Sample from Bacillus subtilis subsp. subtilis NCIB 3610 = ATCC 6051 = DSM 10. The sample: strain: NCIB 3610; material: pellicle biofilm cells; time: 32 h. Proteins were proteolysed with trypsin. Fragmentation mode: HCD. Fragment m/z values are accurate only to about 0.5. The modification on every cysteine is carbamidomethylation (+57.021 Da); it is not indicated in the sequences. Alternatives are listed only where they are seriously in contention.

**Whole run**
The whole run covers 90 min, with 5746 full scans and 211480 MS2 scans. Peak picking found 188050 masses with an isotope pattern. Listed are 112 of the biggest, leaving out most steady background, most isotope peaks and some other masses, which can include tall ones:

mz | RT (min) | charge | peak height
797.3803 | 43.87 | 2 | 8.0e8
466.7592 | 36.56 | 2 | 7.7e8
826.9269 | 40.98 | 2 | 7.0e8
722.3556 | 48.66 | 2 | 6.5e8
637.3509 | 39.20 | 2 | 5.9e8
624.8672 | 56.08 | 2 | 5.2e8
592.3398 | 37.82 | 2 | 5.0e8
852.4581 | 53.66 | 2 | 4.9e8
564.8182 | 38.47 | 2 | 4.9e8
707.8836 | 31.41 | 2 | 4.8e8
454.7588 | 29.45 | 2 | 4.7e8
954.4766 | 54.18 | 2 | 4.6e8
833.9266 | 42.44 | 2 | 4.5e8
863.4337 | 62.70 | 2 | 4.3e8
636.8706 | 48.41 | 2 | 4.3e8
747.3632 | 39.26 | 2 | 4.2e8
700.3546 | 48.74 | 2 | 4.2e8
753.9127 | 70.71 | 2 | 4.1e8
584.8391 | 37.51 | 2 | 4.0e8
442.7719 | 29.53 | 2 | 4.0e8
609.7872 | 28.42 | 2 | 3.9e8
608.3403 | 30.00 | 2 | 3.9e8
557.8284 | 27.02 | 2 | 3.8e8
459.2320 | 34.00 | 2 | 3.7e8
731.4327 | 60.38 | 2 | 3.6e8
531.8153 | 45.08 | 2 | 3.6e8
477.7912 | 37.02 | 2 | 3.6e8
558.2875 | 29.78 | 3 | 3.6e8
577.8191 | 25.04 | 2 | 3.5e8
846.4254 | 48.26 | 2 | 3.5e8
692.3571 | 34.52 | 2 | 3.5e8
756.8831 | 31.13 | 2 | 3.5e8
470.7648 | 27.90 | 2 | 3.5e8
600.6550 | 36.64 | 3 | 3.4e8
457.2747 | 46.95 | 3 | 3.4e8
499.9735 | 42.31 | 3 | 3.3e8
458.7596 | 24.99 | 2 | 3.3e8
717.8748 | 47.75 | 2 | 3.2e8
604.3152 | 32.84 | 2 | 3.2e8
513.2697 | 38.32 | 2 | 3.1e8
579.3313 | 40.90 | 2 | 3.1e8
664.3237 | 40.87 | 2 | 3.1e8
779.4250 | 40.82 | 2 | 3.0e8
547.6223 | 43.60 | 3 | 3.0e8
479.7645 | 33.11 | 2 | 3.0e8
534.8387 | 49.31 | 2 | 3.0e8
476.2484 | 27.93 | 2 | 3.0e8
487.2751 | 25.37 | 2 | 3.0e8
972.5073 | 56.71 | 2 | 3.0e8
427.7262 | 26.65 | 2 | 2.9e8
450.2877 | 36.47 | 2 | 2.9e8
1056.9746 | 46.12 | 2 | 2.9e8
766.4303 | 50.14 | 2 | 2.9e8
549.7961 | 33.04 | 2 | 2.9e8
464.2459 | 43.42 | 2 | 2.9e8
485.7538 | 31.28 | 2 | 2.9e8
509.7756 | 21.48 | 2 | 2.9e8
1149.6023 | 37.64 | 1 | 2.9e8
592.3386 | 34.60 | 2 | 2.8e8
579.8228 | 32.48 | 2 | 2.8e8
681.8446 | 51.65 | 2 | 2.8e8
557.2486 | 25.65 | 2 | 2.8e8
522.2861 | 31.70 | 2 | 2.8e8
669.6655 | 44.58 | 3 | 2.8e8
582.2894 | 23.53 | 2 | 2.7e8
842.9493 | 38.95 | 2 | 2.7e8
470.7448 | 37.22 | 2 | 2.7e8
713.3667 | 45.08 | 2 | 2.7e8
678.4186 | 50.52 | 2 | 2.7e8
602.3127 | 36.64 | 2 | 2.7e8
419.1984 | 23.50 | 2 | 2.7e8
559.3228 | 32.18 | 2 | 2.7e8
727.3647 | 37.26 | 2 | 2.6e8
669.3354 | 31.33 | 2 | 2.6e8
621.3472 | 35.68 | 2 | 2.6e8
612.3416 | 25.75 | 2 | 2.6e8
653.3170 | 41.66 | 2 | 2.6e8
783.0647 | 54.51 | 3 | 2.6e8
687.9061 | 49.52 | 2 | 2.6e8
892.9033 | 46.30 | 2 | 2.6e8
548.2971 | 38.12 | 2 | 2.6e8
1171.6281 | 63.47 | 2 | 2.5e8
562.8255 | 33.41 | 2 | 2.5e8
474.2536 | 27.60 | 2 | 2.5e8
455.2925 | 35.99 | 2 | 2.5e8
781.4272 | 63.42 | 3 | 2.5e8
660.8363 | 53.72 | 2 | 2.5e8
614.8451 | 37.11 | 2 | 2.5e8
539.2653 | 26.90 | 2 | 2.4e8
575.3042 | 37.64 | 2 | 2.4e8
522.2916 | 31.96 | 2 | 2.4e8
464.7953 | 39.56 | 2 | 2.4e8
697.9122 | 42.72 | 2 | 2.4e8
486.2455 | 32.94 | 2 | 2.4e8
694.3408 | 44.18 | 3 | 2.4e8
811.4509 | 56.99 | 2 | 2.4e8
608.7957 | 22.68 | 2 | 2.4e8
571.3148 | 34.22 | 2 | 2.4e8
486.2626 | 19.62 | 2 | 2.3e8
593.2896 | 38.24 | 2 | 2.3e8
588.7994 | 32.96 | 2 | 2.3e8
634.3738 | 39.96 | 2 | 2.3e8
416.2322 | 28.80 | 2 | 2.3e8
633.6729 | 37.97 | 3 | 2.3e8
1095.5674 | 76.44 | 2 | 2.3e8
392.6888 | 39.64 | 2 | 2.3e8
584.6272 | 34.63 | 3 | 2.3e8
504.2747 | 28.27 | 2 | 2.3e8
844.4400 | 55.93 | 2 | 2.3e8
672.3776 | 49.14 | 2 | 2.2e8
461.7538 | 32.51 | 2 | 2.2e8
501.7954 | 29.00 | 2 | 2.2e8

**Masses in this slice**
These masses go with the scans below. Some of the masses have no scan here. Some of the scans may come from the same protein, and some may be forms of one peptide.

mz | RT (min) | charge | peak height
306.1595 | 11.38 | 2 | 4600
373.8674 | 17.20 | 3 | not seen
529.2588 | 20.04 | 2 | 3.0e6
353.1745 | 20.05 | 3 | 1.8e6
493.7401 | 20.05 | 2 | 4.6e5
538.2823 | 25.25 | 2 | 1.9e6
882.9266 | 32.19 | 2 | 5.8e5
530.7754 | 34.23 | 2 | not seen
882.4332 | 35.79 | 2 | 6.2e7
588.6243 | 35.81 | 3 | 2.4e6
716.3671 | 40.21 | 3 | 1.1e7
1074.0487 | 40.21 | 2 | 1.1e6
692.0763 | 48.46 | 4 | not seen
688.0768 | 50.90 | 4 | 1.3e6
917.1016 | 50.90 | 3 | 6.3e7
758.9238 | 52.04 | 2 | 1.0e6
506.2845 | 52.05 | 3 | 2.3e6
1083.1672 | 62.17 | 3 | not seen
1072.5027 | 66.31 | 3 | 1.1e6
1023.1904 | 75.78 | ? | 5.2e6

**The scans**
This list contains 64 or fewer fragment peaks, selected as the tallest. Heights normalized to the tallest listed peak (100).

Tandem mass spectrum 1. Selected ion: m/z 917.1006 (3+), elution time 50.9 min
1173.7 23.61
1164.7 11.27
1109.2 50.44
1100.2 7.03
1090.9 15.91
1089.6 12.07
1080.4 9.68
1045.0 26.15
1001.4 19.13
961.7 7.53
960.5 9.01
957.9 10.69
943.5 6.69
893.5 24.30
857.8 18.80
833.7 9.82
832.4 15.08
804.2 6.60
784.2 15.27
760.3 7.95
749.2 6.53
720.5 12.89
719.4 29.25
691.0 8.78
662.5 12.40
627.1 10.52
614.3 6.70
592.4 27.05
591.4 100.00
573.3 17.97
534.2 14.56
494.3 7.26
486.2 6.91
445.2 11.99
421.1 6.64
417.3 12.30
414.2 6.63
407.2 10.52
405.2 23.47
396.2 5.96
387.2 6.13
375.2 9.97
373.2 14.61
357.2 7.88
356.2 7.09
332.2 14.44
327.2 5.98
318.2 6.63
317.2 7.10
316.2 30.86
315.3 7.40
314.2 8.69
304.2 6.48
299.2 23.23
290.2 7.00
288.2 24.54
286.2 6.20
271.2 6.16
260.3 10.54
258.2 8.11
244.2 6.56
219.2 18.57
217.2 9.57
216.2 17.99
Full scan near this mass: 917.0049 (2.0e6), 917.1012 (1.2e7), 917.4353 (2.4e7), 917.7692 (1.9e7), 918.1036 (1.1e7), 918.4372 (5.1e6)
Proposed peptide: SMWEGASSEAFADQYEQLKPSFIK
Estimated confidence: near certain
Protein: Protein YukE (yukE, C0SP85)
Explained peaks:
1173.7 23.61 unassigned
1164.7 11.27 unassigned
1109.2 50.44 unassigned
1100.2 7.03 unassigned
1090.9 15.91 unassigned
1089.6 12.07 y9
1080.4 9.68 y19 2+ or b19 2+
1045.0 26.15 y18 2+
1001.4 19.13 y17 2+
961.7 7.53 unassigned
960.5 9.01 y8
957.9 10.69 y16 2+
943.5 6.69 unassigned
893.5 24.30 y15 2+
857.8 18.80 y14 2+
833.7 9.82 unassigned
832.4 15.08 y7
804.2 6.60 unassigned
784.2 15.27 y13 2+
760.3 7.95 unassigned
749.2 6.53 unassigned
720.5 12.89 y6 13C
719.4 29.25 y6
691.0 8.78 y11 2+ or y18-H2O 3+
662.5 12.40 b6
627.1 10.52 y10 2+
614.3 6.70 unassigned
592.4 27.05 y5 13C
591.4 100.00 y5
573.3 17.97 y5-H2O or b5-H2O
534.2 14.56 b4
494.3 7.26 y4
486.2 6.91 unassigned
445.2 11.99 unassigned
421.1 6.64 unassigned
417.3 12.30 unassigned
414.2 6.63 unassigned
407.2 10.52 y3
405.2 23.47 b3
396.2 5.96 unassigned
387.2 6.13 b3-H2O
375.2 9.97 unassigned
373.2 14.61 unassigned
357.2 7.88 unassigned
356.2 7.09 unassigned
332.2 14.44 unassigned
327.2 5.98 unassigned
318.2 6.63 unassigned
317.2 7.10 unassigned
316.2 30.86 unassigned
315.3 7.40 unassigned
314.2 8.69 unassigned
304.2 6.48 unassigned
299.2 23.23 unassigned
290.2 7.00 unassigned
288.2 24.54 unassigned
286.2 6.20 unassigned
271.2 6.16 unassigned
260.3 10.54 y2
258.2 8.11 unassigned
244.2 6.56 unassigned
219.2 18.57 b2
217.2 9.57 unassigned
216.2 17.99 unassigned

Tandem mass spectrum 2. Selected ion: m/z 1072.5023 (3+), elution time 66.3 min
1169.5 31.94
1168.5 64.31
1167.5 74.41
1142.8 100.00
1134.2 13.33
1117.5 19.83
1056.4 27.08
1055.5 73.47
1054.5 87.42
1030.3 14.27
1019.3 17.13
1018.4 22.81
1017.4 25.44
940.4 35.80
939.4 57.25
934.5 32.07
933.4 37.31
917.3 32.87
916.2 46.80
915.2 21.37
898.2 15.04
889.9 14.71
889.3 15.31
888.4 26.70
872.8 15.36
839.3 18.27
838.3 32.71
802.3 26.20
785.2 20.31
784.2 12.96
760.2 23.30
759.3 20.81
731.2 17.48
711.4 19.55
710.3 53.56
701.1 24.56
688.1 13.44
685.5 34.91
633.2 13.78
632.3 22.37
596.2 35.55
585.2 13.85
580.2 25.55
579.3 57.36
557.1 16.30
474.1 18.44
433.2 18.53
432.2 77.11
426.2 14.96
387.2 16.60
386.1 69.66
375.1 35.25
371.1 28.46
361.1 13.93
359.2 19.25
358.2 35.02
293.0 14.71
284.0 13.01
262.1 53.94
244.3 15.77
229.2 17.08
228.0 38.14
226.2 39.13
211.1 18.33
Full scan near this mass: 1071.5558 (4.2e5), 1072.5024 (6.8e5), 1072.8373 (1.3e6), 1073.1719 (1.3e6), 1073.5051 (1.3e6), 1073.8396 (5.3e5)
Proposed peptide: VQMDNLTMPQCPLYEEVLDTQMFGLSR
Estimated confidence: near certain
Protein: UPF0358 protein YlaN (ylaN, O07638)
Explained peaks:
1169.5 31.94 unassigned
1168.5 64.31 y10 13C
1167.5 74.41 y10
1142.8 100.00 unassigned
1134.2 13.33 unassigned
1117.5 19.83 unassigned
1056.4 27.08 unassigned
1055.5 73.47 y9 13C
1054.5 87.42 y9
1030.3 14.27 b9
1019.3 17.13 unassigned
1018.4 22.81 unassigned
1017.4 25.44 unassigned
940.4 35.80 y8 13C
939.4 57.25 y8
934.5 32.07 unassigned
933.4 37.31 b8
917.3 32.87 unassigned
916.2 46.80 unassigned
915.2 21.37 unassigned
898.2 15.04 unassigned
889.9 14.71 unassigned
889.3 15.31 unassigned
888.4 26.70 unassigned
872.8 15.36 unassigned
839.3 18.27 y7 13C
838.3 32.71 y7
802.3 26.20 b7
785.2 20.31 b7-NH3
784.2 12.96 unassigned
760.2 23.30 unassigned
759.3 20.81 unassigned
731.2 17.48 unassigned
711.4 19.55 y6 13C
710.3 53.56 y6
701.1 24.56 b6
688.1 13.44 unassigned
685.5 34.91 unassigned
633.2 13.78 unassigned
632.3 22.37 unassigned
596.2 35.55 unassigned
585.2 13.85 unassigned
580.2 25.55 y5 13C
579.3 57.36 y5
557.1 16.30 unassigned
474.1 18.44 b4
433.2 18.53 y4 13C
432.2 77.11 y4
426.2 14.96 unassigned
387.2 16.60 unassigned
386.1 69.66 unassigned
375.1 35.25 y3
371.1 28.46 unassigned
361.1 13.93 unassigned
359.2 19.25 unassigned
358.2 35.02 unassigned
293.0 14.71 unassigned
284.0 13.01 unassigned
262.1 53.94 y2
244.3 15.77 unassigned
229.2 17.08 unassigned
228.0 38.14 b2
226.2 39.13 unassigned
211.1 18.33 b2-NH3

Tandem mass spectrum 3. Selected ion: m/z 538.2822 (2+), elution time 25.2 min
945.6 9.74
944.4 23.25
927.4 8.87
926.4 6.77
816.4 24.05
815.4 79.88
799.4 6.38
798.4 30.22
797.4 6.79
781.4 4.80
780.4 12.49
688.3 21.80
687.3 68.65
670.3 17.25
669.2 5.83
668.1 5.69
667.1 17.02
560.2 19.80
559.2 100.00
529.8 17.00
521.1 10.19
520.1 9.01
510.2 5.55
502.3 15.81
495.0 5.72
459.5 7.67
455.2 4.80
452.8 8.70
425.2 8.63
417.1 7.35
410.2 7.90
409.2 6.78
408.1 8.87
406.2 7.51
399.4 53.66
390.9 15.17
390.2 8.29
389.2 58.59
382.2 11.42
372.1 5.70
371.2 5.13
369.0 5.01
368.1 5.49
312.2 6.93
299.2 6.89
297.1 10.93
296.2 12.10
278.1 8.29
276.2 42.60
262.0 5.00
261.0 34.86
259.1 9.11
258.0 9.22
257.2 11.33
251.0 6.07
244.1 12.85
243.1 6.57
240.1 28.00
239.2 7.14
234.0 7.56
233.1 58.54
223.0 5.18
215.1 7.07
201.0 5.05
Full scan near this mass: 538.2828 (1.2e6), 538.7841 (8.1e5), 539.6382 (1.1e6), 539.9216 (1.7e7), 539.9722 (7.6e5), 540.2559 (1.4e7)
Proposed peptide: MEQQGLITR
Estimated confidence: near certain
Protein: Organic hydroperoxide resistance transcriptional regulator (ohrR, O34777)
Explained peaks:
945.6 9.74 y8 13C
944.4 23.25 y8
927.4 8.87 y8-NH3
926.4 6.77 y8-H2O
816.4 24.05 y7 13C
815.4 79.88 y7
799.4 6.38 y7-NH3 13C
798.4 30.22 y7-NH3
797.4 6.79 y7-H2O
781.4 4.80 unassigned
780.4 12.49 unassigned
688.3 21.80 unassigned
687.3 68.65 b6 or y6
670.3 17.25 y6-NH3 or b6-NH3
669.2 5.83 b6-H2O
668.1 5.69 unassigned
667.1 17.02 unassigned
560.2 19.80 y5 13C
559.2 100.00 y5
529.8 17.00 unassigned
521.1 10.19 unassigned
520.1 9.01 unassigned
510.2 5.55 unassigned
502.3 15.81 y4
495.0 5.72 unassigned
459.5 7.67 unassigned
455.2 4.80 unassigned
452.8 8.70 unassigned
425.2 8.63 unassigned
417.1 7.35 unassigned
410.2 7.90 unassigned
409.2 6.78 unassigned
408.1 8.87 y7 2+
406.2 7.51 unassigned
399.4 53.66 unassigned
390.9 15.17 unassigned
390.2 8.29 y3 13C
389.2 58.59 y3
382.2 11.42 unassigned
372.1 5.70 unassigned
371.2 5.13 unassigned
369.0 5.01 unassigned
368.1 5.49 unassigned
312.2 6.93 unassigned
299.2 6.89 unassigned
297.1 10.93 unassigned
296.2 12.10 unassigned
278.1 8.29 unassigned
276.2 42.60 y2
262.0 5.00 unassigned
261.0 34.86 b2
259.1 9.11 unassigned
258.0 9.22 unassigned
257.2 11.33 unassigned
251.0 6.07 unassigned
244.1 12.85 unassigned
243.1 6.57 b2-H2O
240.1 28.00 unassigned
239.2 7.14 unassigned
234.0 7.56 unassigned
233.1 58.54 a2
223.0 5.18 unassigned
215.1 7.07 unassigned
201.0 5.05 unassigned

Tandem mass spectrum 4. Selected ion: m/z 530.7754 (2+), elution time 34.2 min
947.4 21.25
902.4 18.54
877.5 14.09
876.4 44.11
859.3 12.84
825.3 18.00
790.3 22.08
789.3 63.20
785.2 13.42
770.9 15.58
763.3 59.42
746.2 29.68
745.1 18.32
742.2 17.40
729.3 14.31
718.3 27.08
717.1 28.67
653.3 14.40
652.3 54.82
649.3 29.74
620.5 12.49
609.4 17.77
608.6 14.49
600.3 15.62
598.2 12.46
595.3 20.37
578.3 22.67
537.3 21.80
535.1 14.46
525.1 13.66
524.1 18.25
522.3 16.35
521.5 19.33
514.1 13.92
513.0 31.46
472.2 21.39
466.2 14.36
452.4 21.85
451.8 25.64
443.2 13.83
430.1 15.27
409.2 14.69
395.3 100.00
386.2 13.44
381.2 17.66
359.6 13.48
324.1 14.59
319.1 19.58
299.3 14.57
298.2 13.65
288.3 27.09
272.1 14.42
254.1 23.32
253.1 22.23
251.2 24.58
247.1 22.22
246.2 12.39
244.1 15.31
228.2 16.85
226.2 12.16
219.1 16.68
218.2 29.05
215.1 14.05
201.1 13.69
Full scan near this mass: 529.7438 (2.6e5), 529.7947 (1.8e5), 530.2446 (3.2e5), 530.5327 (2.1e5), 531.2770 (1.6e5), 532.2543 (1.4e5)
Proposed peptide: SALHDAFTAK
Estimated confidence: near certain
Protein: UPF0358 protein YlaN (ylaN, O07638)
Explained peaks:
947.4 21.25 unassigned
902.4 18.54 y8
877.5 14.09 unassigned
876.4 44.11 unassigned
859.3 12.84 unassigned
825.3 18.00 unassigned
790.3 22.08 y7 13C
789.3 63.20 y7
785.2 13.42 unassigned
770.9 15.58 unassigned
763.3 59.42 unassigned
746.2 29.68 unassigned
745.1 18.32 unassigned
742.2 17.40 b7
729.3 14.31 unassigned
718.3 27.08 unassigned
717.1 28.67 unassigned
653.3 14.40 y6 13C
652.3 54.82 y6
649.3 29.74 unassigned
620.5 12.49 unassigned
609.4 17.77 unassigned
608.6 14.49 unassigned
600.3 15.62 unassigned
598.2 12.46 unassigned
595.3 20.37 b6
578.3 22.67 unassigned
537.3 21.80 y5
535.1 14.46 unassigned
525.1 13.66 unassigned
524.1 18.25 unassigned
522.3 16.35 unassigned
521.5 19.33 unassigned
514.1 13.92 unassigned
513.0 31.46 unassigned
472.2 21.39 unassigned
466.2 14.36 y4
452.4 21.85 unassigned
451.8 25.64 y8 2+
443.2 13.83 unassigned
430.1 15.27 unassigned
409.2 14.69 b4
395.3 100.00 y7 2+
386.2 13.44 unassigned
381.2 17.66 a4
359.6 13.48 unassigned
324.1 14.59 unassigned
319.1 19.58 y3
299.3 14.57 unassigned
298.2 13.65 unassigned
288.3 27.09 unassigned
272.1 14.42 b3
254.1 23.32 b3-H2O
253.1 22.23 unassigned
251.2 24.58 unassigned
247.1 22.22 unassigned
246.2 12.39 unassigned
244.1 15.31 a3
228.2 16.85 unassigned
226.2 12.16 unassigned
219.1 16.68 unassigned
218.2 29.05 y2
215.1 14.05 unassigned
201.1 13.69 y2-NH3

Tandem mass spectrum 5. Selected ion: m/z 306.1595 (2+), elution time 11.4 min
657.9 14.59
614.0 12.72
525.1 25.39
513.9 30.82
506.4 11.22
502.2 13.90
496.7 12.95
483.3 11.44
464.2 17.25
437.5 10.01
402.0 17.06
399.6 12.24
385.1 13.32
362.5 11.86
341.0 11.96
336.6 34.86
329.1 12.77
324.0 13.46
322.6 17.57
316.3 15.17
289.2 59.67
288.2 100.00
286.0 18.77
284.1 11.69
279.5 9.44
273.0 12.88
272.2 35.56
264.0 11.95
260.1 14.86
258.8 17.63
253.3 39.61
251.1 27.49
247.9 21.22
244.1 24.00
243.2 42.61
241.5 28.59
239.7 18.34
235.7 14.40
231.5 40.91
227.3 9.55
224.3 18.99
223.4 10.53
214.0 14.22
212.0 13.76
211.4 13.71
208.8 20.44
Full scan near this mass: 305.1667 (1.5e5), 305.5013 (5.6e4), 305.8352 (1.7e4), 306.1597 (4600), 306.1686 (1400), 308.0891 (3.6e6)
Proposed peptide: unknown

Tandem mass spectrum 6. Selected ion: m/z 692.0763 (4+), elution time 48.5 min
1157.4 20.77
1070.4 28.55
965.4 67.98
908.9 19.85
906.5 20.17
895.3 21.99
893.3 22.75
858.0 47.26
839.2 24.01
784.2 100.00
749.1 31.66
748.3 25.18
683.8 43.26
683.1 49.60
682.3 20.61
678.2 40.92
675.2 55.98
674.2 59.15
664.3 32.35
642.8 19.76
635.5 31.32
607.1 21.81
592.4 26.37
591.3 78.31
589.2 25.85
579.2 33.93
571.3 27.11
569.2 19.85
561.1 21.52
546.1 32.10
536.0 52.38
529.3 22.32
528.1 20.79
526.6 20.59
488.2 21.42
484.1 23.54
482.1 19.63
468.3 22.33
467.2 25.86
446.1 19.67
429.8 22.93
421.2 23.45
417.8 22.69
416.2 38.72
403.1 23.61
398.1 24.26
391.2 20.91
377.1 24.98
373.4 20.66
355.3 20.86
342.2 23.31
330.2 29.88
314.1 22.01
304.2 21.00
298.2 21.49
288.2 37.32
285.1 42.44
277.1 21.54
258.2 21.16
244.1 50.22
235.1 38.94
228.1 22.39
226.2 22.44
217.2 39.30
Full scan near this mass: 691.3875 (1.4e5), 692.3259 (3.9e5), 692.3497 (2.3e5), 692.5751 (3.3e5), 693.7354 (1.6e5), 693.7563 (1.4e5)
Against scan 1, this peptide measures about 16.00 Da heavier. The peaks in common include scan 1's y5, y13 2+ and y15 2+. Shifted by that mass: that scan's b2 to 235.1, b3 to 421.2, b6 to 678.2.
Proposed peptide: SM(ox)WEGASSEAFADQYEQLKPSFIK
Estimated confidence: very likely
Protein: Protein YukE (yukE, C0SP85)
Explained peaks:
1157.4 20.77 unassigned
1070.4 28.55 unassigned
965.4 67.98 unassigned
908.9 19.85 unassigned
906.5 20.17 unassigned
895.3 21.99 unassigned
893.3 22.75 y15 2+
858.0 47.26 unassigned
839.2 24.01 b15 2+
784.2 100.00 y13 2+
749.1 31.66 unassigned
748.3 25.18 unassigned
683.8 43.26 unassigned
683.1 49.60 unassigned
682.3 20.61 unassigned
678.2 40.92 b6
675.2 55.98 unassigned
674.2 59.15 unassigned
664.3 32.35 unassigned
642.8 19.76 unassigned
635.5 31.32 b12 2+
607.1 21.81 b5
592.4 26.37 y5 13C
591.3 78.31 y5
589.2 25.85 b5-H2O
579.2 33.93 unassigned
571.3 27.11 unassigned
569.2 19.85 unassigned
561.1 21.52 unassigned
546.1 32.10 unassigned
536.0 52.38 unassigned
529.3 22.32 unassigned
528.1 20.79 unassigned
526.6 20.59 unassigned
488.2 21.42 unassigned
484.1 23.54 unassigned
482.1 19.63 unassigned
468.3 22.33 unassigned
467.2 25.86 unassigned
446.1 19.67 unassigned
429.8 22.93 unassigned
421.2 23.45 b3
417.8 22.69 unassigned
416.2 38.72 unassigned
403.1 23.61 b3-H2O
398.1 24.26 unassigned
391.2 20.91 unassigned
377.1 24.98 unassigned
373.4 20.66 unassigned
355.3 20.86 unassigned
342.2 23.31 unassigned
330.2 29.88 unassigned
314.1 22.01 unassigned
304.2 21.00 unassigned
298.2 21.49 unassigned
288.2 37.32 unassigned
285.1 42.44 unassigned
277.1 21.54 unassigned
258.2 21.16 unassigned
244.1 50.22 unassigned
235.1 38.94 b2
228.1 22.39 unassigned
226.2 22.44 unassigned
217.2 39.30 unassigned

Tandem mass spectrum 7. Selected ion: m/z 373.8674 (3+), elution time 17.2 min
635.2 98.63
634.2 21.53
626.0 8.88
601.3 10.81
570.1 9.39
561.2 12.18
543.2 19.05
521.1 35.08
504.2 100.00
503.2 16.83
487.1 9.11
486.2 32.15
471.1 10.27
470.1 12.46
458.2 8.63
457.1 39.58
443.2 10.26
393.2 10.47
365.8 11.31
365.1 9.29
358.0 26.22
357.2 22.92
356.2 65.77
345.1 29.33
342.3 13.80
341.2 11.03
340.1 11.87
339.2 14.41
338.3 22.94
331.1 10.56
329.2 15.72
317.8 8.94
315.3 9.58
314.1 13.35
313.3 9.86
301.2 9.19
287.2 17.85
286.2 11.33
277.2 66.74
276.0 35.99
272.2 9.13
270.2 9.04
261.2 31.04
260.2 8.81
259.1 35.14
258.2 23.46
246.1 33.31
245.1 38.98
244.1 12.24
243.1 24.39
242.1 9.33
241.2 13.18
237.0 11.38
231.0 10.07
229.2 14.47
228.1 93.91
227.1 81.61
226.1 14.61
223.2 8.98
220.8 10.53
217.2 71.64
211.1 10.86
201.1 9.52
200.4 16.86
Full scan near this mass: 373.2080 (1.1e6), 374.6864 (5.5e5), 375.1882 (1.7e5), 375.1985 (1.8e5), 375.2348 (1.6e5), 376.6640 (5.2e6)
Proposed peptide: not identified

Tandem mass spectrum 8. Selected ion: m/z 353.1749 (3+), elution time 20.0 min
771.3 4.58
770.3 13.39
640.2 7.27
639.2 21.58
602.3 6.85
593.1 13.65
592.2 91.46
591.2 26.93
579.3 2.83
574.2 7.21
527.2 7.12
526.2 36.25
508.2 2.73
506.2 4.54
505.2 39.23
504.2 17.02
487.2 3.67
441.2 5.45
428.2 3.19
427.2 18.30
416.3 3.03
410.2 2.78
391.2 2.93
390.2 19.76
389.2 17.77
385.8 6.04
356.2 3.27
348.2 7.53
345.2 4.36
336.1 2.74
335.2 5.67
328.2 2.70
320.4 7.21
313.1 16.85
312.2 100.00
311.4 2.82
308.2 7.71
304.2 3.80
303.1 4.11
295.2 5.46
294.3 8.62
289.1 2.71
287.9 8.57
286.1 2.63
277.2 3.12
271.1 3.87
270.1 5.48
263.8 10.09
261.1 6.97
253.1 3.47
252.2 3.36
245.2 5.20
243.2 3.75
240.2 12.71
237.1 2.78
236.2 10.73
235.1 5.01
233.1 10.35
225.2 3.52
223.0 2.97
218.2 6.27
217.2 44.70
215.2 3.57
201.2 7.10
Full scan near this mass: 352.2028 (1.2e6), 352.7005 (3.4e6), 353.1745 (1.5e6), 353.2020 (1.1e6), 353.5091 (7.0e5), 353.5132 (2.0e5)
Proposed peptide: ASEMIVDHR
Estimated confidence: near certain
Protein: UPF0358 protein YlaN (ylaN, O07638)
Explained peaks:
771.3 4.58 y6 13C
770.3 13.39 y6
640.2 7.27 y5 13C
639.2 21.58 y5
602.3 6.85 unassigned
593.1 13.65 unassigned
592.2 91.46 unassigned
591.2 26.93 unassigned
579.3 2.83 unassigned
574.2 7.21 unassigned
527.2 7.12 y4 13C
526.2 36.25 y4
508.2 2.73 unassigned
506.2 4.54 unassigned
505.2 39.23 unassigned
504.2 17.02 unassigned
487.2 3.67 unassigned
441.2 5.45 unassigned
428.2 3.19 y3 13C
427.2 18.30 y3
416.3 3.03 unassigned
410.2 2.78 unassigned
391.2 2.93 unassigned
390.2 19.76 unassigned
389.2 17.77 unassigned
385.8 6.04 unassigned
356.2 3.27 unassigned
348.2 7.53 unassigned
345.2 4.36 unassigned
336.1 2.74 unassigned
335.2 5.67 unassigned
328.2 2.70 unassigned
320.4 7.21 unassigned
313.1 16.85 unassigned
312.2 100.00 y2
311.4 2.82 unassigned
308.2 7.71 unassigned
304.2 3.80 unassigned
303.1 4.11 unassigned
295.2 5.46 unassigned
294.3 8.62 unassigned
289.1 2.71 unassigned
287.9 8.57 b3
286.1 2.63 unassigned
277.2 3.12 unassigned
271.1 3.87 unassigned
270.1 5.48 unassigned
263.8 10.09 y4 2+
261.1 6.97 unassigned
253.1 3.47 unassigned
252.2 3.36 unassigned
245.2 5.20 unassigned
243.2 3.75 unassigned
240.2 12.71 unassigned
237.1 2.78 unassigned
236.2 10.73 unassigned
235.1 5.01 unassigned
233.1 10.35 unassigned
225.2 3.52 unassigned
223.0 2.97 unassigned
218.2 6.27 unassigned
217.2 44.70 unassigned
215.2 3.57 unassigned
201.2 7.10 unassigned

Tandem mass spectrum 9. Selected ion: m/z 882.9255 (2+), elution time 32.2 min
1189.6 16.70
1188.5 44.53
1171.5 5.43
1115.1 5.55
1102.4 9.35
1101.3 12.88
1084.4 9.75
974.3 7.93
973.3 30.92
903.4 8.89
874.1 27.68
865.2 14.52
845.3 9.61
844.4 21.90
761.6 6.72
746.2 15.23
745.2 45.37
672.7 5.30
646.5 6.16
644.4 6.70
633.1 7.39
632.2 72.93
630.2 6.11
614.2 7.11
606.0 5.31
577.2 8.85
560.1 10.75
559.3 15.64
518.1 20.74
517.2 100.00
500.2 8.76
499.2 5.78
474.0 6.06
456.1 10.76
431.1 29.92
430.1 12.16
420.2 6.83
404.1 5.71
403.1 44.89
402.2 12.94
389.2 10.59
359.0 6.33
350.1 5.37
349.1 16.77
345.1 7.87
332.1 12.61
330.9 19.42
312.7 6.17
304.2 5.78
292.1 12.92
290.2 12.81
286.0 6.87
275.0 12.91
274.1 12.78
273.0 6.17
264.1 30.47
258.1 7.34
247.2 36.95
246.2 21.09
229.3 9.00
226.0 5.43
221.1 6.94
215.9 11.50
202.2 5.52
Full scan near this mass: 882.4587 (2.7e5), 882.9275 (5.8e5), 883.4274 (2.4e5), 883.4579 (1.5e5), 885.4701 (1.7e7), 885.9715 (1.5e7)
Proposed peptide: QYGVESQEVLN(deam)QVDR
Estimated confidence: very likely
Protein: Protein YukE (yukE, C0SP85)
Explained peaks:
1189.6 16.70 y10 13C
1188.5 44.53 y10
1171.5 5.43 y10-NH3
1115.1 5.55 unassigned
1102.4 9.35 unassigned
1101.3 12.88 unassigned
1084.4 9.75 unassigned
974.3 7.93 y8 13C
973.3 30.92 y8
903.4 8.89 b8-H2O
874.1 27.68 precursor-H2O 2+
865.2 14.52 unassigned
845.3 9.61 y7 13C
844.4 21.90 y7
761.6 6.72 unassigned
746.2 15.23 y6 13C
745.2 45.37 y6
672.7 5.30 unassigned
646.5 6.16 unassigned
644.4 6.70 unassigned
633.1 7.39 y5 13C
632.2 72.93 y5
630.2 6.11 unassigned
614.2 7.11 y5-H2O
606.0 5.31 unassigned
577.2 8.85 b5
560.1 10.75 unassigned
559.3 15.64 b5-H2O
518.1 20.74 y4 13C
517.2 100.00 y4
500.2 8.76 y4-NH3
499.2 5.78 y4-H2O
474.0 6.06 unassigned
456.1 10.76 unassigned
431.1 29.92 b4-NH3
430.1 12.16 b4-H2O
420.2 6.83 a4
404.1 5.71 unassigned
403.1 44.89 unassigned
402.2 12.94 unassigned
389.2 10.59 y3
359.0 6.33 unassigned
350.1 5.37 b3 13C
349.1 16.77 b3
345.1 7.87 unassigned
332.1 12.61 unassigned
330.9 19.42 unassigned
312.7 6.17 unassigned
304.2 5.78 unassigned
292.1 12.92 b2
290.2 12.81 y2
286.0 6.87 unassigned
275.0 12.91 b2-NH3
274.1 12.78 b2-H2O
273.0 6.17 y2-NH3
264.1 30.47 a2
258.1 7.34 unassigned
247.2 36.95 unassigned
246.2 21.09 unassigned
229.3 9.00 unassigned
226.0 5.43 unassigned
221.1 6.94 unassigned
215.9 11.50 unassigned
202.2 5.52 unassigned

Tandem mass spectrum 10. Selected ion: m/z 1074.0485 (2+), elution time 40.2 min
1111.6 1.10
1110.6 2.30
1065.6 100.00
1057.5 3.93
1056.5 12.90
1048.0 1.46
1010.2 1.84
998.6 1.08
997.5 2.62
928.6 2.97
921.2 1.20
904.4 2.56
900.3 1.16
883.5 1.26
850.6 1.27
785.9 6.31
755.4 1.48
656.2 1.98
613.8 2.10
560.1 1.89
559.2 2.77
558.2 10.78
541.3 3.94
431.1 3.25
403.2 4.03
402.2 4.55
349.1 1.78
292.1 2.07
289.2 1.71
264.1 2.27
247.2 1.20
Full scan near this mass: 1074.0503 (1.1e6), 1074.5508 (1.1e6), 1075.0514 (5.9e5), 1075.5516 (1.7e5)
Proposed peptide: QYGVESQEVLNQVDRLNR
Estimated confidence: near certain
Protein: Protein YukE (yukE, C0SP85)
Explained peaks:
1111.6 1.10 y9-NH3 13C
1110.6 2.30 y9-NH3
1065.6 100.00 unassigned
1057.5 3.93 unassigned
1056.5 12.90 unassigned
1048.0 1.46 unassigned
1010.2 1.84 unassigned
998.6 1.08 y8-NH3 13C
997.5 2.62 y8-NH3
928.6 2.97 y16 2+
921.2 1.20 unassigned
904.4 2.56 b8-NH3
900.3 1.16 unassigned
883.5 1.26 unassigned
850.6 1.27 unassigned
785.9 6.31 y13 2+
755.4 1.48 unassigned
656.2 1.98 unassigned
613.8 2.10 y10 2+
560.1 1.89 unassigned
559.2 2.77 unassigned
558.2 10.78 y4
541.3 3.94 y4-NH3
431.1 3.25 b4-NH3
403.2 4.03 unassigned
402.2 4.55 y3
349.1 1.78 b3
292.1 2.07 b2
289.2 1.71 y2
264.1 2.27 a2
247.2 1.20 unassigned

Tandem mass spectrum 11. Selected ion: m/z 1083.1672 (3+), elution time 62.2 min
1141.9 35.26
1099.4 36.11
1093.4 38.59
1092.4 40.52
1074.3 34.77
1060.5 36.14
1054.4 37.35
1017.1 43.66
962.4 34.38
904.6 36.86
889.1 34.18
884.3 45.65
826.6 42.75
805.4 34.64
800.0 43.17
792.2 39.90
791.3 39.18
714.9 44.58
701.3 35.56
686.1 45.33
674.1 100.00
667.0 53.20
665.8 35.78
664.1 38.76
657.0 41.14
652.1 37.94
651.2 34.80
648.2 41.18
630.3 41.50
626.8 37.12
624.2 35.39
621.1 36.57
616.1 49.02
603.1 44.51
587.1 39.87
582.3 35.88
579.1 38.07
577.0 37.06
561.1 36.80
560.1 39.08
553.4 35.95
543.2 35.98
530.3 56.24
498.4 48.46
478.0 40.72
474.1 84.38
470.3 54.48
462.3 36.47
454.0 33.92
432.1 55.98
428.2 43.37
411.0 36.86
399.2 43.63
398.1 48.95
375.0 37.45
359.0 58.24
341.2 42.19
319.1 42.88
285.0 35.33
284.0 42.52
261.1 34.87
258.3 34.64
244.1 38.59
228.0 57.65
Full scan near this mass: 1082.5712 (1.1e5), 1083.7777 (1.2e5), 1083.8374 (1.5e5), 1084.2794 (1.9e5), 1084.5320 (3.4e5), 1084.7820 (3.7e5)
Against scan 2, the neutral mass is about 31.99 Da heavier. The peaks in common include that scan's b2, y4 and y9.
Proposed peptide: VQM(ox)DNLTM(ox)PQCPLYEEVLDTQMFGLSR
Estimated confidence: likely
Next best: VQMDNLTM(ox)PQCPLYEEVLDTQM(ox)FGLSR (long shot)
Same sequence; the site is what is uncertain.
Protein: UPF0358 protein YlaN (ylaN, O07638)
Explained peaks (best match):
1141.9 35.26 unassigned
1099.4 36.11 unassigned
1093.4 38.59 unassigned
1092.4 40.52 unassigned
1074.3 34.77 unassigned
1060.5 36.14 unassigned
1054.4 37.35 y9
1017.1 43.66 unassigned
962.4 34.38 unassigned
904.6 36.86 unassigned
889.1 34.18 unassigned
884.3 45.65 unassigned
826.6 42.75 unassigned
805.4 34.64 unassigned
800.0 43.17 unassigned
792.2 39.90 unassigned
791.3 39.18 unassigned
714.9 44.58 unassigned
701.3 35.56 unassigned
686.1 45.33 unassigned
674.1 100.00 unassigned
667.0 53.20 unassigned
665.8 35.78 unassigned
664.1 38.76 unassigned
657.0 41.14 unassigned
652.1 37.94 unassigned
651.2 34.80 unassigned
648.2 41.18 unassigned
630.3 41.50 unassigned
626.8 37.12 unassigned
624.2 35.39 unassigned
621.1 36.57 unassigned
616.1 49.02 unassigned
603.1 44.51 unassigned
587.1 39.87 unassigned
582.3 35.88 unassigned
579.1 38.07 unassigned
577.0 37.06 unassigned
561.1 36.80 unassigned
560.1 39.08 unassigned
553.4 35.95 unassigned
543.2 35.98 unassigned
530.3 56.24 unassigned
498.4 48.46 unassigned
478.0 40.72 unassigned
474.1 84.38 unassigned
470.3 54.48 unassigned
462.3 36.47 unassigned
454.0 33.92 unassigned
432.1 55.98 y4
428.2 43.37 unassigned
411.0 36.86 unassigned
399.2 43.63 unassigned
398.1 48.95 unassigned
375.0 37.45 unassigned
359.0 58.24 unassigned
341.2 42.19 unassigned
319.1 42.88 unassigned
285.0 35.33 unassigned
284.0 42.52 unassigned
261.1 34.87 unassigned
258.3 34.64 unassigned
244.1 38.59 unassigned
228.0 57.65 b2

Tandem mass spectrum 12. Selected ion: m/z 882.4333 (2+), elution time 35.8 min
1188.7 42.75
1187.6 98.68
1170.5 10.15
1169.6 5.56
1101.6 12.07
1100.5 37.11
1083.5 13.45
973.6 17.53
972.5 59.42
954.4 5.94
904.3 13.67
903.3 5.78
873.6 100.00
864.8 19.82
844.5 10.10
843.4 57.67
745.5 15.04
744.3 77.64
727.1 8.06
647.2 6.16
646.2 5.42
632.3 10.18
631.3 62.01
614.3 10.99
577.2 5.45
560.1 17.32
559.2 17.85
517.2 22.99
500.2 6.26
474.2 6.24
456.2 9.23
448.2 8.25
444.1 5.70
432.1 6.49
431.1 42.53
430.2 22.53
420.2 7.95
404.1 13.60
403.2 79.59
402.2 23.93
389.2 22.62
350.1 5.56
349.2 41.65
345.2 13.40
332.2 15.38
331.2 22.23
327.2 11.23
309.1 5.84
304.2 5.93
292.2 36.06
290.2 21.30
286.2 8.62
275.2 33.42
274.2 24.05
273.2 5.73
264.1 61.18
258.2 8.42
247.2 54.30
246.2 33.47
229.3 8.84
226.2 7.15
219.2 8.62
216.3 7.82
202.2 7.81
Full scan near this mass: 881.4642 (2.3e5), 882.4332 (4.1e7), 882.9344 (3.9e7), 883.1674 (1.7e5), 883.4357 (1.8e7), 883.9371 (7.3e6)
Against scan 9, this peptide measures about 0.98 Da lighter. The peaks in common include scan 9's b2, b3, b5, y2, y3 and y4.
Proposed peptide: QYGVESQEVLNQVDR
Estimated confidence: near certain
Protein: Protein YukE (yukE, C0SP85)
Explained peaks:
1188.7 42.75 y10 13C
1187.6 98.68 y10
1170.5 10.15 y10-NH3
1169.6 5.56 y10-H2O
1101.6 12.07 y9 13C
1100.5 37.11 y9
1083.5 13.45 y9-NH3
973.6 17.53 y8 13C
972.5 59.42 y8
954.4 5.94 y8-H2O
904.3 13.67 b8-NH3
903.3 5.78 b8-H2O
873.6 100.00 precursor-H2O 2+
864.8 19.82 unassigned
844.5 10.10 y7 13C
843.4 57.67 y7
745.5 15.04 unassigned
744.3 77.64 y6
727.1 8.06 unassigned
647.2 6.16 b6-NH3
646.2 5.42 b6-H2O
632.3 10.18 y5 13C
631.3 62.01 y5
614.3 10.99 y5-NH3
577.2 5.45 b5
560.1 17.32 unassigned
559.2 17.85 b5-H2O
517.2 22.99 y4
500.2 6.26 y4-NH3
474.2 6.24 unassigned
456.2 9.23 unassigned
448.2 8.25 b4
444.1 5.70 unassigned
432.1 6.49 b4-NH3 13C
431.1 42.53 b4-NH3
430.2 22.53 b4-H2O
420.2 7.95 a4
404.1 13.60 unassigned
403.2 79.59 unassigned
402.2 23.93 unassigned
389.2 22.62 y3
350.1 5.56 b3 13C
349.2 41.65 b3
345.2 13.40 unassigned
332.2 15.38 unassigned
331.2 22.23 b3-H2O
327.2 11.23 unassigned
309.1 5.84 unassigned
304.2 5.93 unassigned
292.2 36.06 b2
290.2 21.30 y2
286.2 8.62 unassigned
275.2 33.42 unassigned
274.2 24.05 b2-H2O
273.2 5.73 y2-NH3
264.1 61.18 a2
258.2 8.42 unassigned
247.2 54.30 unassigned
246.2 33.47 unassigned
229.3 8.84 unassigned
226.2 7.15 unassigned
219.2 8.62 unassigned
216.3 7.82 unassigned
202.2 7.81 unassigned

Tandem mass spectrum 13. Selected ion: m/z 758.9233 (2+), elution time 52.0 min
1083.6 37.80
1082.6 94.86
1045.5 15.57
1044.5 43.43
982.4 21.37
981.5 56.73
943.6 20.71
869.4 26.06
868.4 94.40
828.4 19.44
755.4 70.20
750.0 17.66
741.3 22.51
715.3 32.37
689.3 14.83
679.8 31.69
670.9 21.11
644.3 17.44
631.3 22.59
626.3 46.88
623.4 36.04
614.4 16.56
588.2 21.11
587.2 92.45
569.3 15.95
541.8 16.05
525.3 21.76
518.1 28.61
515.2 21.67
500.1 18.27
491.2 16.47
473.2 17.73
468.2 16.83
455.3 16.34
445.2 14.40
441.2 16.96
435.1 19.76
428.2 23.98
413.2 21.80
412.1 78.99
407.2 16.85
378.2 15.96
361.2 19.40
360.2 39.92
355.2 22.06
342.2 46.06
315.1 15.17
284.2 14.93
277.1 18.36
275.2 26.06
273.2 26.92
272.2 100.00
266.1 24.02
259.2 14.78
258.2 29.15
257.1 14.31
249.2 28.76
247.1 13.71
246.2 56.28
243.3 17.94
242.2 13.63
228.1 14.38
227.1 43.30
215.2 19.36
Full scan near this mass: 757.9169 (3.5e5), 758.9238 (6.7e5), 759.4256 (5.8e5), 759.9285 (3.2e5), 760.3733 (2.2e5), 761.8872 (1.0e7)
Proposed peptide: SALYTLLETLHQK
Estimated confidence: near certain
Protein: Organic hydroperoxide resistance transcriptional regulator (ohrR, O34777)
Explained peaks:
1083.6 37.80 y9 13C
1082.6 94.86 y9
1045.5 15.57 unassigned
1044.5 43.43 unassigned
982.4 21.37 y8 13C
981.5 56.73 y8
943.6 20.71 unassigned
869.4 26.06 y7 13C
868.4 94.40 y7
828.4 19.44 unassigned
755.4 70.20 y6
750.0 17.66 precursor-H2O 2+
741.3 22.51 unassigned
715.3 32.37 y12 2+
689.3 14.83 unassigned
679.8 31.69 y11 2+
670.9 21.11 unassigned
644.3 17.44 unassigned
631.3 22.59 b6-H2O
626.3 46.88 y5
623.4 36.04 y10 2+
614.4 16.56 unassigned
588.2 21.11 unassigned
587.2 92.45 unassigned
569.3 15.95 unassigned
541.8 16.05 y9 2+
525.3 21.76 y4
518.1 28.61 b5-H2O
515.2 21.67 unassigned
500.1 18.27 unassigned
491.2 16.47 unassigned
473.2 17.73 unassigned
468.2 16.83 unassigned
455.3 16.34 unassigned
445.2 14.40 unassigned
441.2 16.96 unassigned
435.1 19.76 b4
428.2 23.98 unassigned
413.2 21.80 y3 13C
412.1 78.99 y3
407.2 16.85 a4
378.2 15.96 y6 2+
361.2 19.40 unassigned
360.2 39.92 unassigned
355.2 22.06 unassigned
342.2 46.06 unassigned
315.1 15.17 unassigned
284.2 14.93 unassigned
277.1 18.36 unassigned
275.2 26.06 y2
273.2 26.92 unassigned
272.2 100.00 b3
266.1 24.02 unassigned
259.2 14.78 unassigned
258.2 29.15 unassigned
257.1 14.31 y2-H2O
249.2 28.76 unassigned
247.1 13.71 unassigned
246.2 56.28 unassigned
243.3 17.94 unassigned
242.2 13.63 unassigned
228.1 14.38 unassigned
227.1 43.30 unassigned
215.2 19.36 unassigned

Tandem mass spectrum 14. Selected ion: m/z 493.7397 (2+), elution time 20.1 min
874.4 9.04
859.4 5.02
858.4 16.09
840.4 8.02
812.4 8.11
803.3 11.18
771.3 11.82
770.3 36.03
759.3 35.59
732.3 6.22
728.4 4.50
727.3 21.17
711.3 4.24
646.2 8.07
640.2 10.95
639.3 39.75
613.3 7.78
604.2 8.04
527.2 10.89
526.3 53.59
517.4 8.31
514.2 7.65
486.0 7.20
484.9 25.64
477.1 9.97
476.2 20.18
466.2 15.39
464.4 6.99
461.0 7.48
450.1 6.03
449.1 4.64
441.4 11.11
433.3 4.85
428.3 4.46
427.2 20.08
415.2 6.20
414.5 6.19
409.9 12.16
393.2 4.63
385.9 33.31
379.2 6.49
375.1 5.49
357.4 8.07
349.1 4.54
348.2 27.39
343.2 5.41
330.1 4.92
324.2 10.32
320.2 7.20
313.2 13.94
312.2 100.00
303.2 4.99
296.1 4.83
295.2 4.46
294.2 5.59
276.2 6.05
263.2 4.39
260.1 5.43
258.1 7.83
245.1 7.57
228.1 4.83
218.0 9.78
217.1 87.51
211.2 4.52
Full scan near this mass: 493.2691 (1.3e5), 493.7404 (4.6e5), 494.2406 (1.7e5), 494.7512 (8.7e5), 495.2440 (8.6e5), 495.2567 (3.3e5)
Relative to scan 8, the neutral mass is about 71.04 Da lighter. The two peak together, so the shorter may have broken off the longer in the ion source. Shared peaks include that scan's y2, y3, y4, y5 and y6. Moved by the same mass: that scan's b3 to 217.1 (b2 here).
Proposed peptide: SEMIVDHR
Estimated confidence: near certain
Protein: UPF0358 protein YlaN (ylaN, O07638)
Explained peaks:
874.4 9.04 unassigned
859.4 5.02 unassigned
858.4 16.09 unassigned
840.4 8.02 unassigned
812.4 8.11 b7
803.3 11.18 unassigned
771.3 11.82 y6 13C
770.3 36.03 y6
759.3 35.59 unassigned
732.3 6.22 unassigned
728.4 4.50 unassigned
727.3 21.17 unassigned
711.3 4.24 unassigned
646.2 8.07 unassigned
640.2 10.95 y5 13C
639.3 39.75 y5
613.3 7.78 unassigned
604.2 8.04 unassigned
527.2 10.89 y4 13C
526.3 53.59 y4
517.4 8.31 unassigned
514.2 7.65 unassigned
486.0 7.20 unassigned
484.9 25.64 precursor-H2O 2+
477.1 9.97 unassigned
476.2 20.18 unassigned
466.2 15.39 unassigned
464.4 6.99 unassigned
461.0 7.48 unassigned
450.1 6.03 unassigned
449.1 4.64 unassigned
441.4 11.11 y7-H2O 2+
433.3 4.85 unassigned
428.3 4.46 y3 13C
427.2 20.08 y3
415.2 6.20 unassigned
414.5 6.19 unassigned
409.9 12.16 unassigned
393.2 4.63 unassigned
385.9 33.31 y6 2+
379.2 6.49 unassigned
375.1 5.49 unassigned
357.4 8.07 unassigned
349.1 4.54 unassigned
348.2 27.39 b3
343.2 5.41 unassigned
330.1 4.92 b3-H2O
324.2 10.32 unassigned
320.2 7.20 unassigned
313.2 13.94 unassigned
312.2 100.00 y2
303.2 4.99 unassigned
296.1 4.83 unassigned
295.2 4.46 unassigned
294.2 5.59 y2-H2O
276.2 6.05 unassigned
263.2 4.39 unassigned
260.1 5.43 unassigned
258.1 7.83 unassigned
245.1 7.57 unassigned
228.1 4.83 unassigned
218.0 9.78 unassigned
217.1 87.51 b2
211.2 4.52 unassigned

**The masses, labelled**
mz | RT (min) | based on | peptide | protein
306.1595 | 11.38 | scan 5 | not assigned | -
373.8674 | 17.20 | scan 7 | not assigned | -
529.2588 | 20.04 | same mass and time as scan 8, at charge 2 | ASEMIVDHR | ylaN
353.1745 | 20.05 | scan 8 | ASEMIVDHR | ylaN
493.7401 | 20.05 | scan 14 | SEMIVDHR | ylaN
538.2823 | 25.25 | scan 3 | MEQQGLITR | ohrR
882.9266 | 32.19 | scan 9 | QYGVESQEVLN(deam)QVDR | yukE
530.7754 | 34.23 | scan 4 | SALHDAFTAK | ylaN
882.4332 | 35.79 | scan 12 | QYGVESQEVLNQVDR | yukE
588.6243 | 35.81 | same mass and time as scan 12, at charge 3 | QYGVESQEVLNQVDR | yukE
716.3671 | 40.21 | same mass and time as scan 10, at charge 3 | QYGVESQEVLNQVDRLNR | yukE
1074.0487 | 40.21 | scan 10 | QYGVESQEVLNQVDRLNR | yukE
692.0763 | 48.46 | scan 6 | SM(ox)WEGASSEAFADQYEQLKPSFIK | yukE
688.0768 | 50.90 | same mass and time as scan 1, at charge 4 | SMWEGASSEAFADQYEQLKPSFIK | yukE
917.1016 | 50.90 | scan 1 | SMWEGASSEAFADQYEQLKPSFIK | yukE
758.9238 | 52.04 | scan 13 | SALYTLLETLHQK | ohrR
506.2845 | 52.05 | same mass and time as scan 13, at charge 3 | SALYTLLETLHQK | ohrR
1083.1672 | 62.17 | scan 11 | VQM(ox)DNLTM(ox)PQCPLYEEVLDTQMFGLSR (site uncertain) | ylaN
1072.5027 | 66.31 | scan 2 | VQMDNLTMPQCPLYEEVLDTQMFGLSR | ylaN
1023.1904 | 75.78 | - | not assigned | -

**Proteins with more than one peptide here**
- Scans 1, 6, 9, 10 and 12: 3 peptides of Protein YukE (yukE, C0SP85). These scans cover residues 18-35 and 42-65 of its 97 residues.
- Scans 2, 4, 8, 11 and 14: 4 peptides of UPF0358 protein YlaN (ylaN, O07638). These scans cover residues 2-10, 30-56 and 84-93 of its 93 residues.
- Scans 3 and 13: 2 peptides of Organic hydroperoxide resistance transcriptional regulator (ohrR, O34777). These scans cover residues 78-86 and 134-146 of its 147 residues.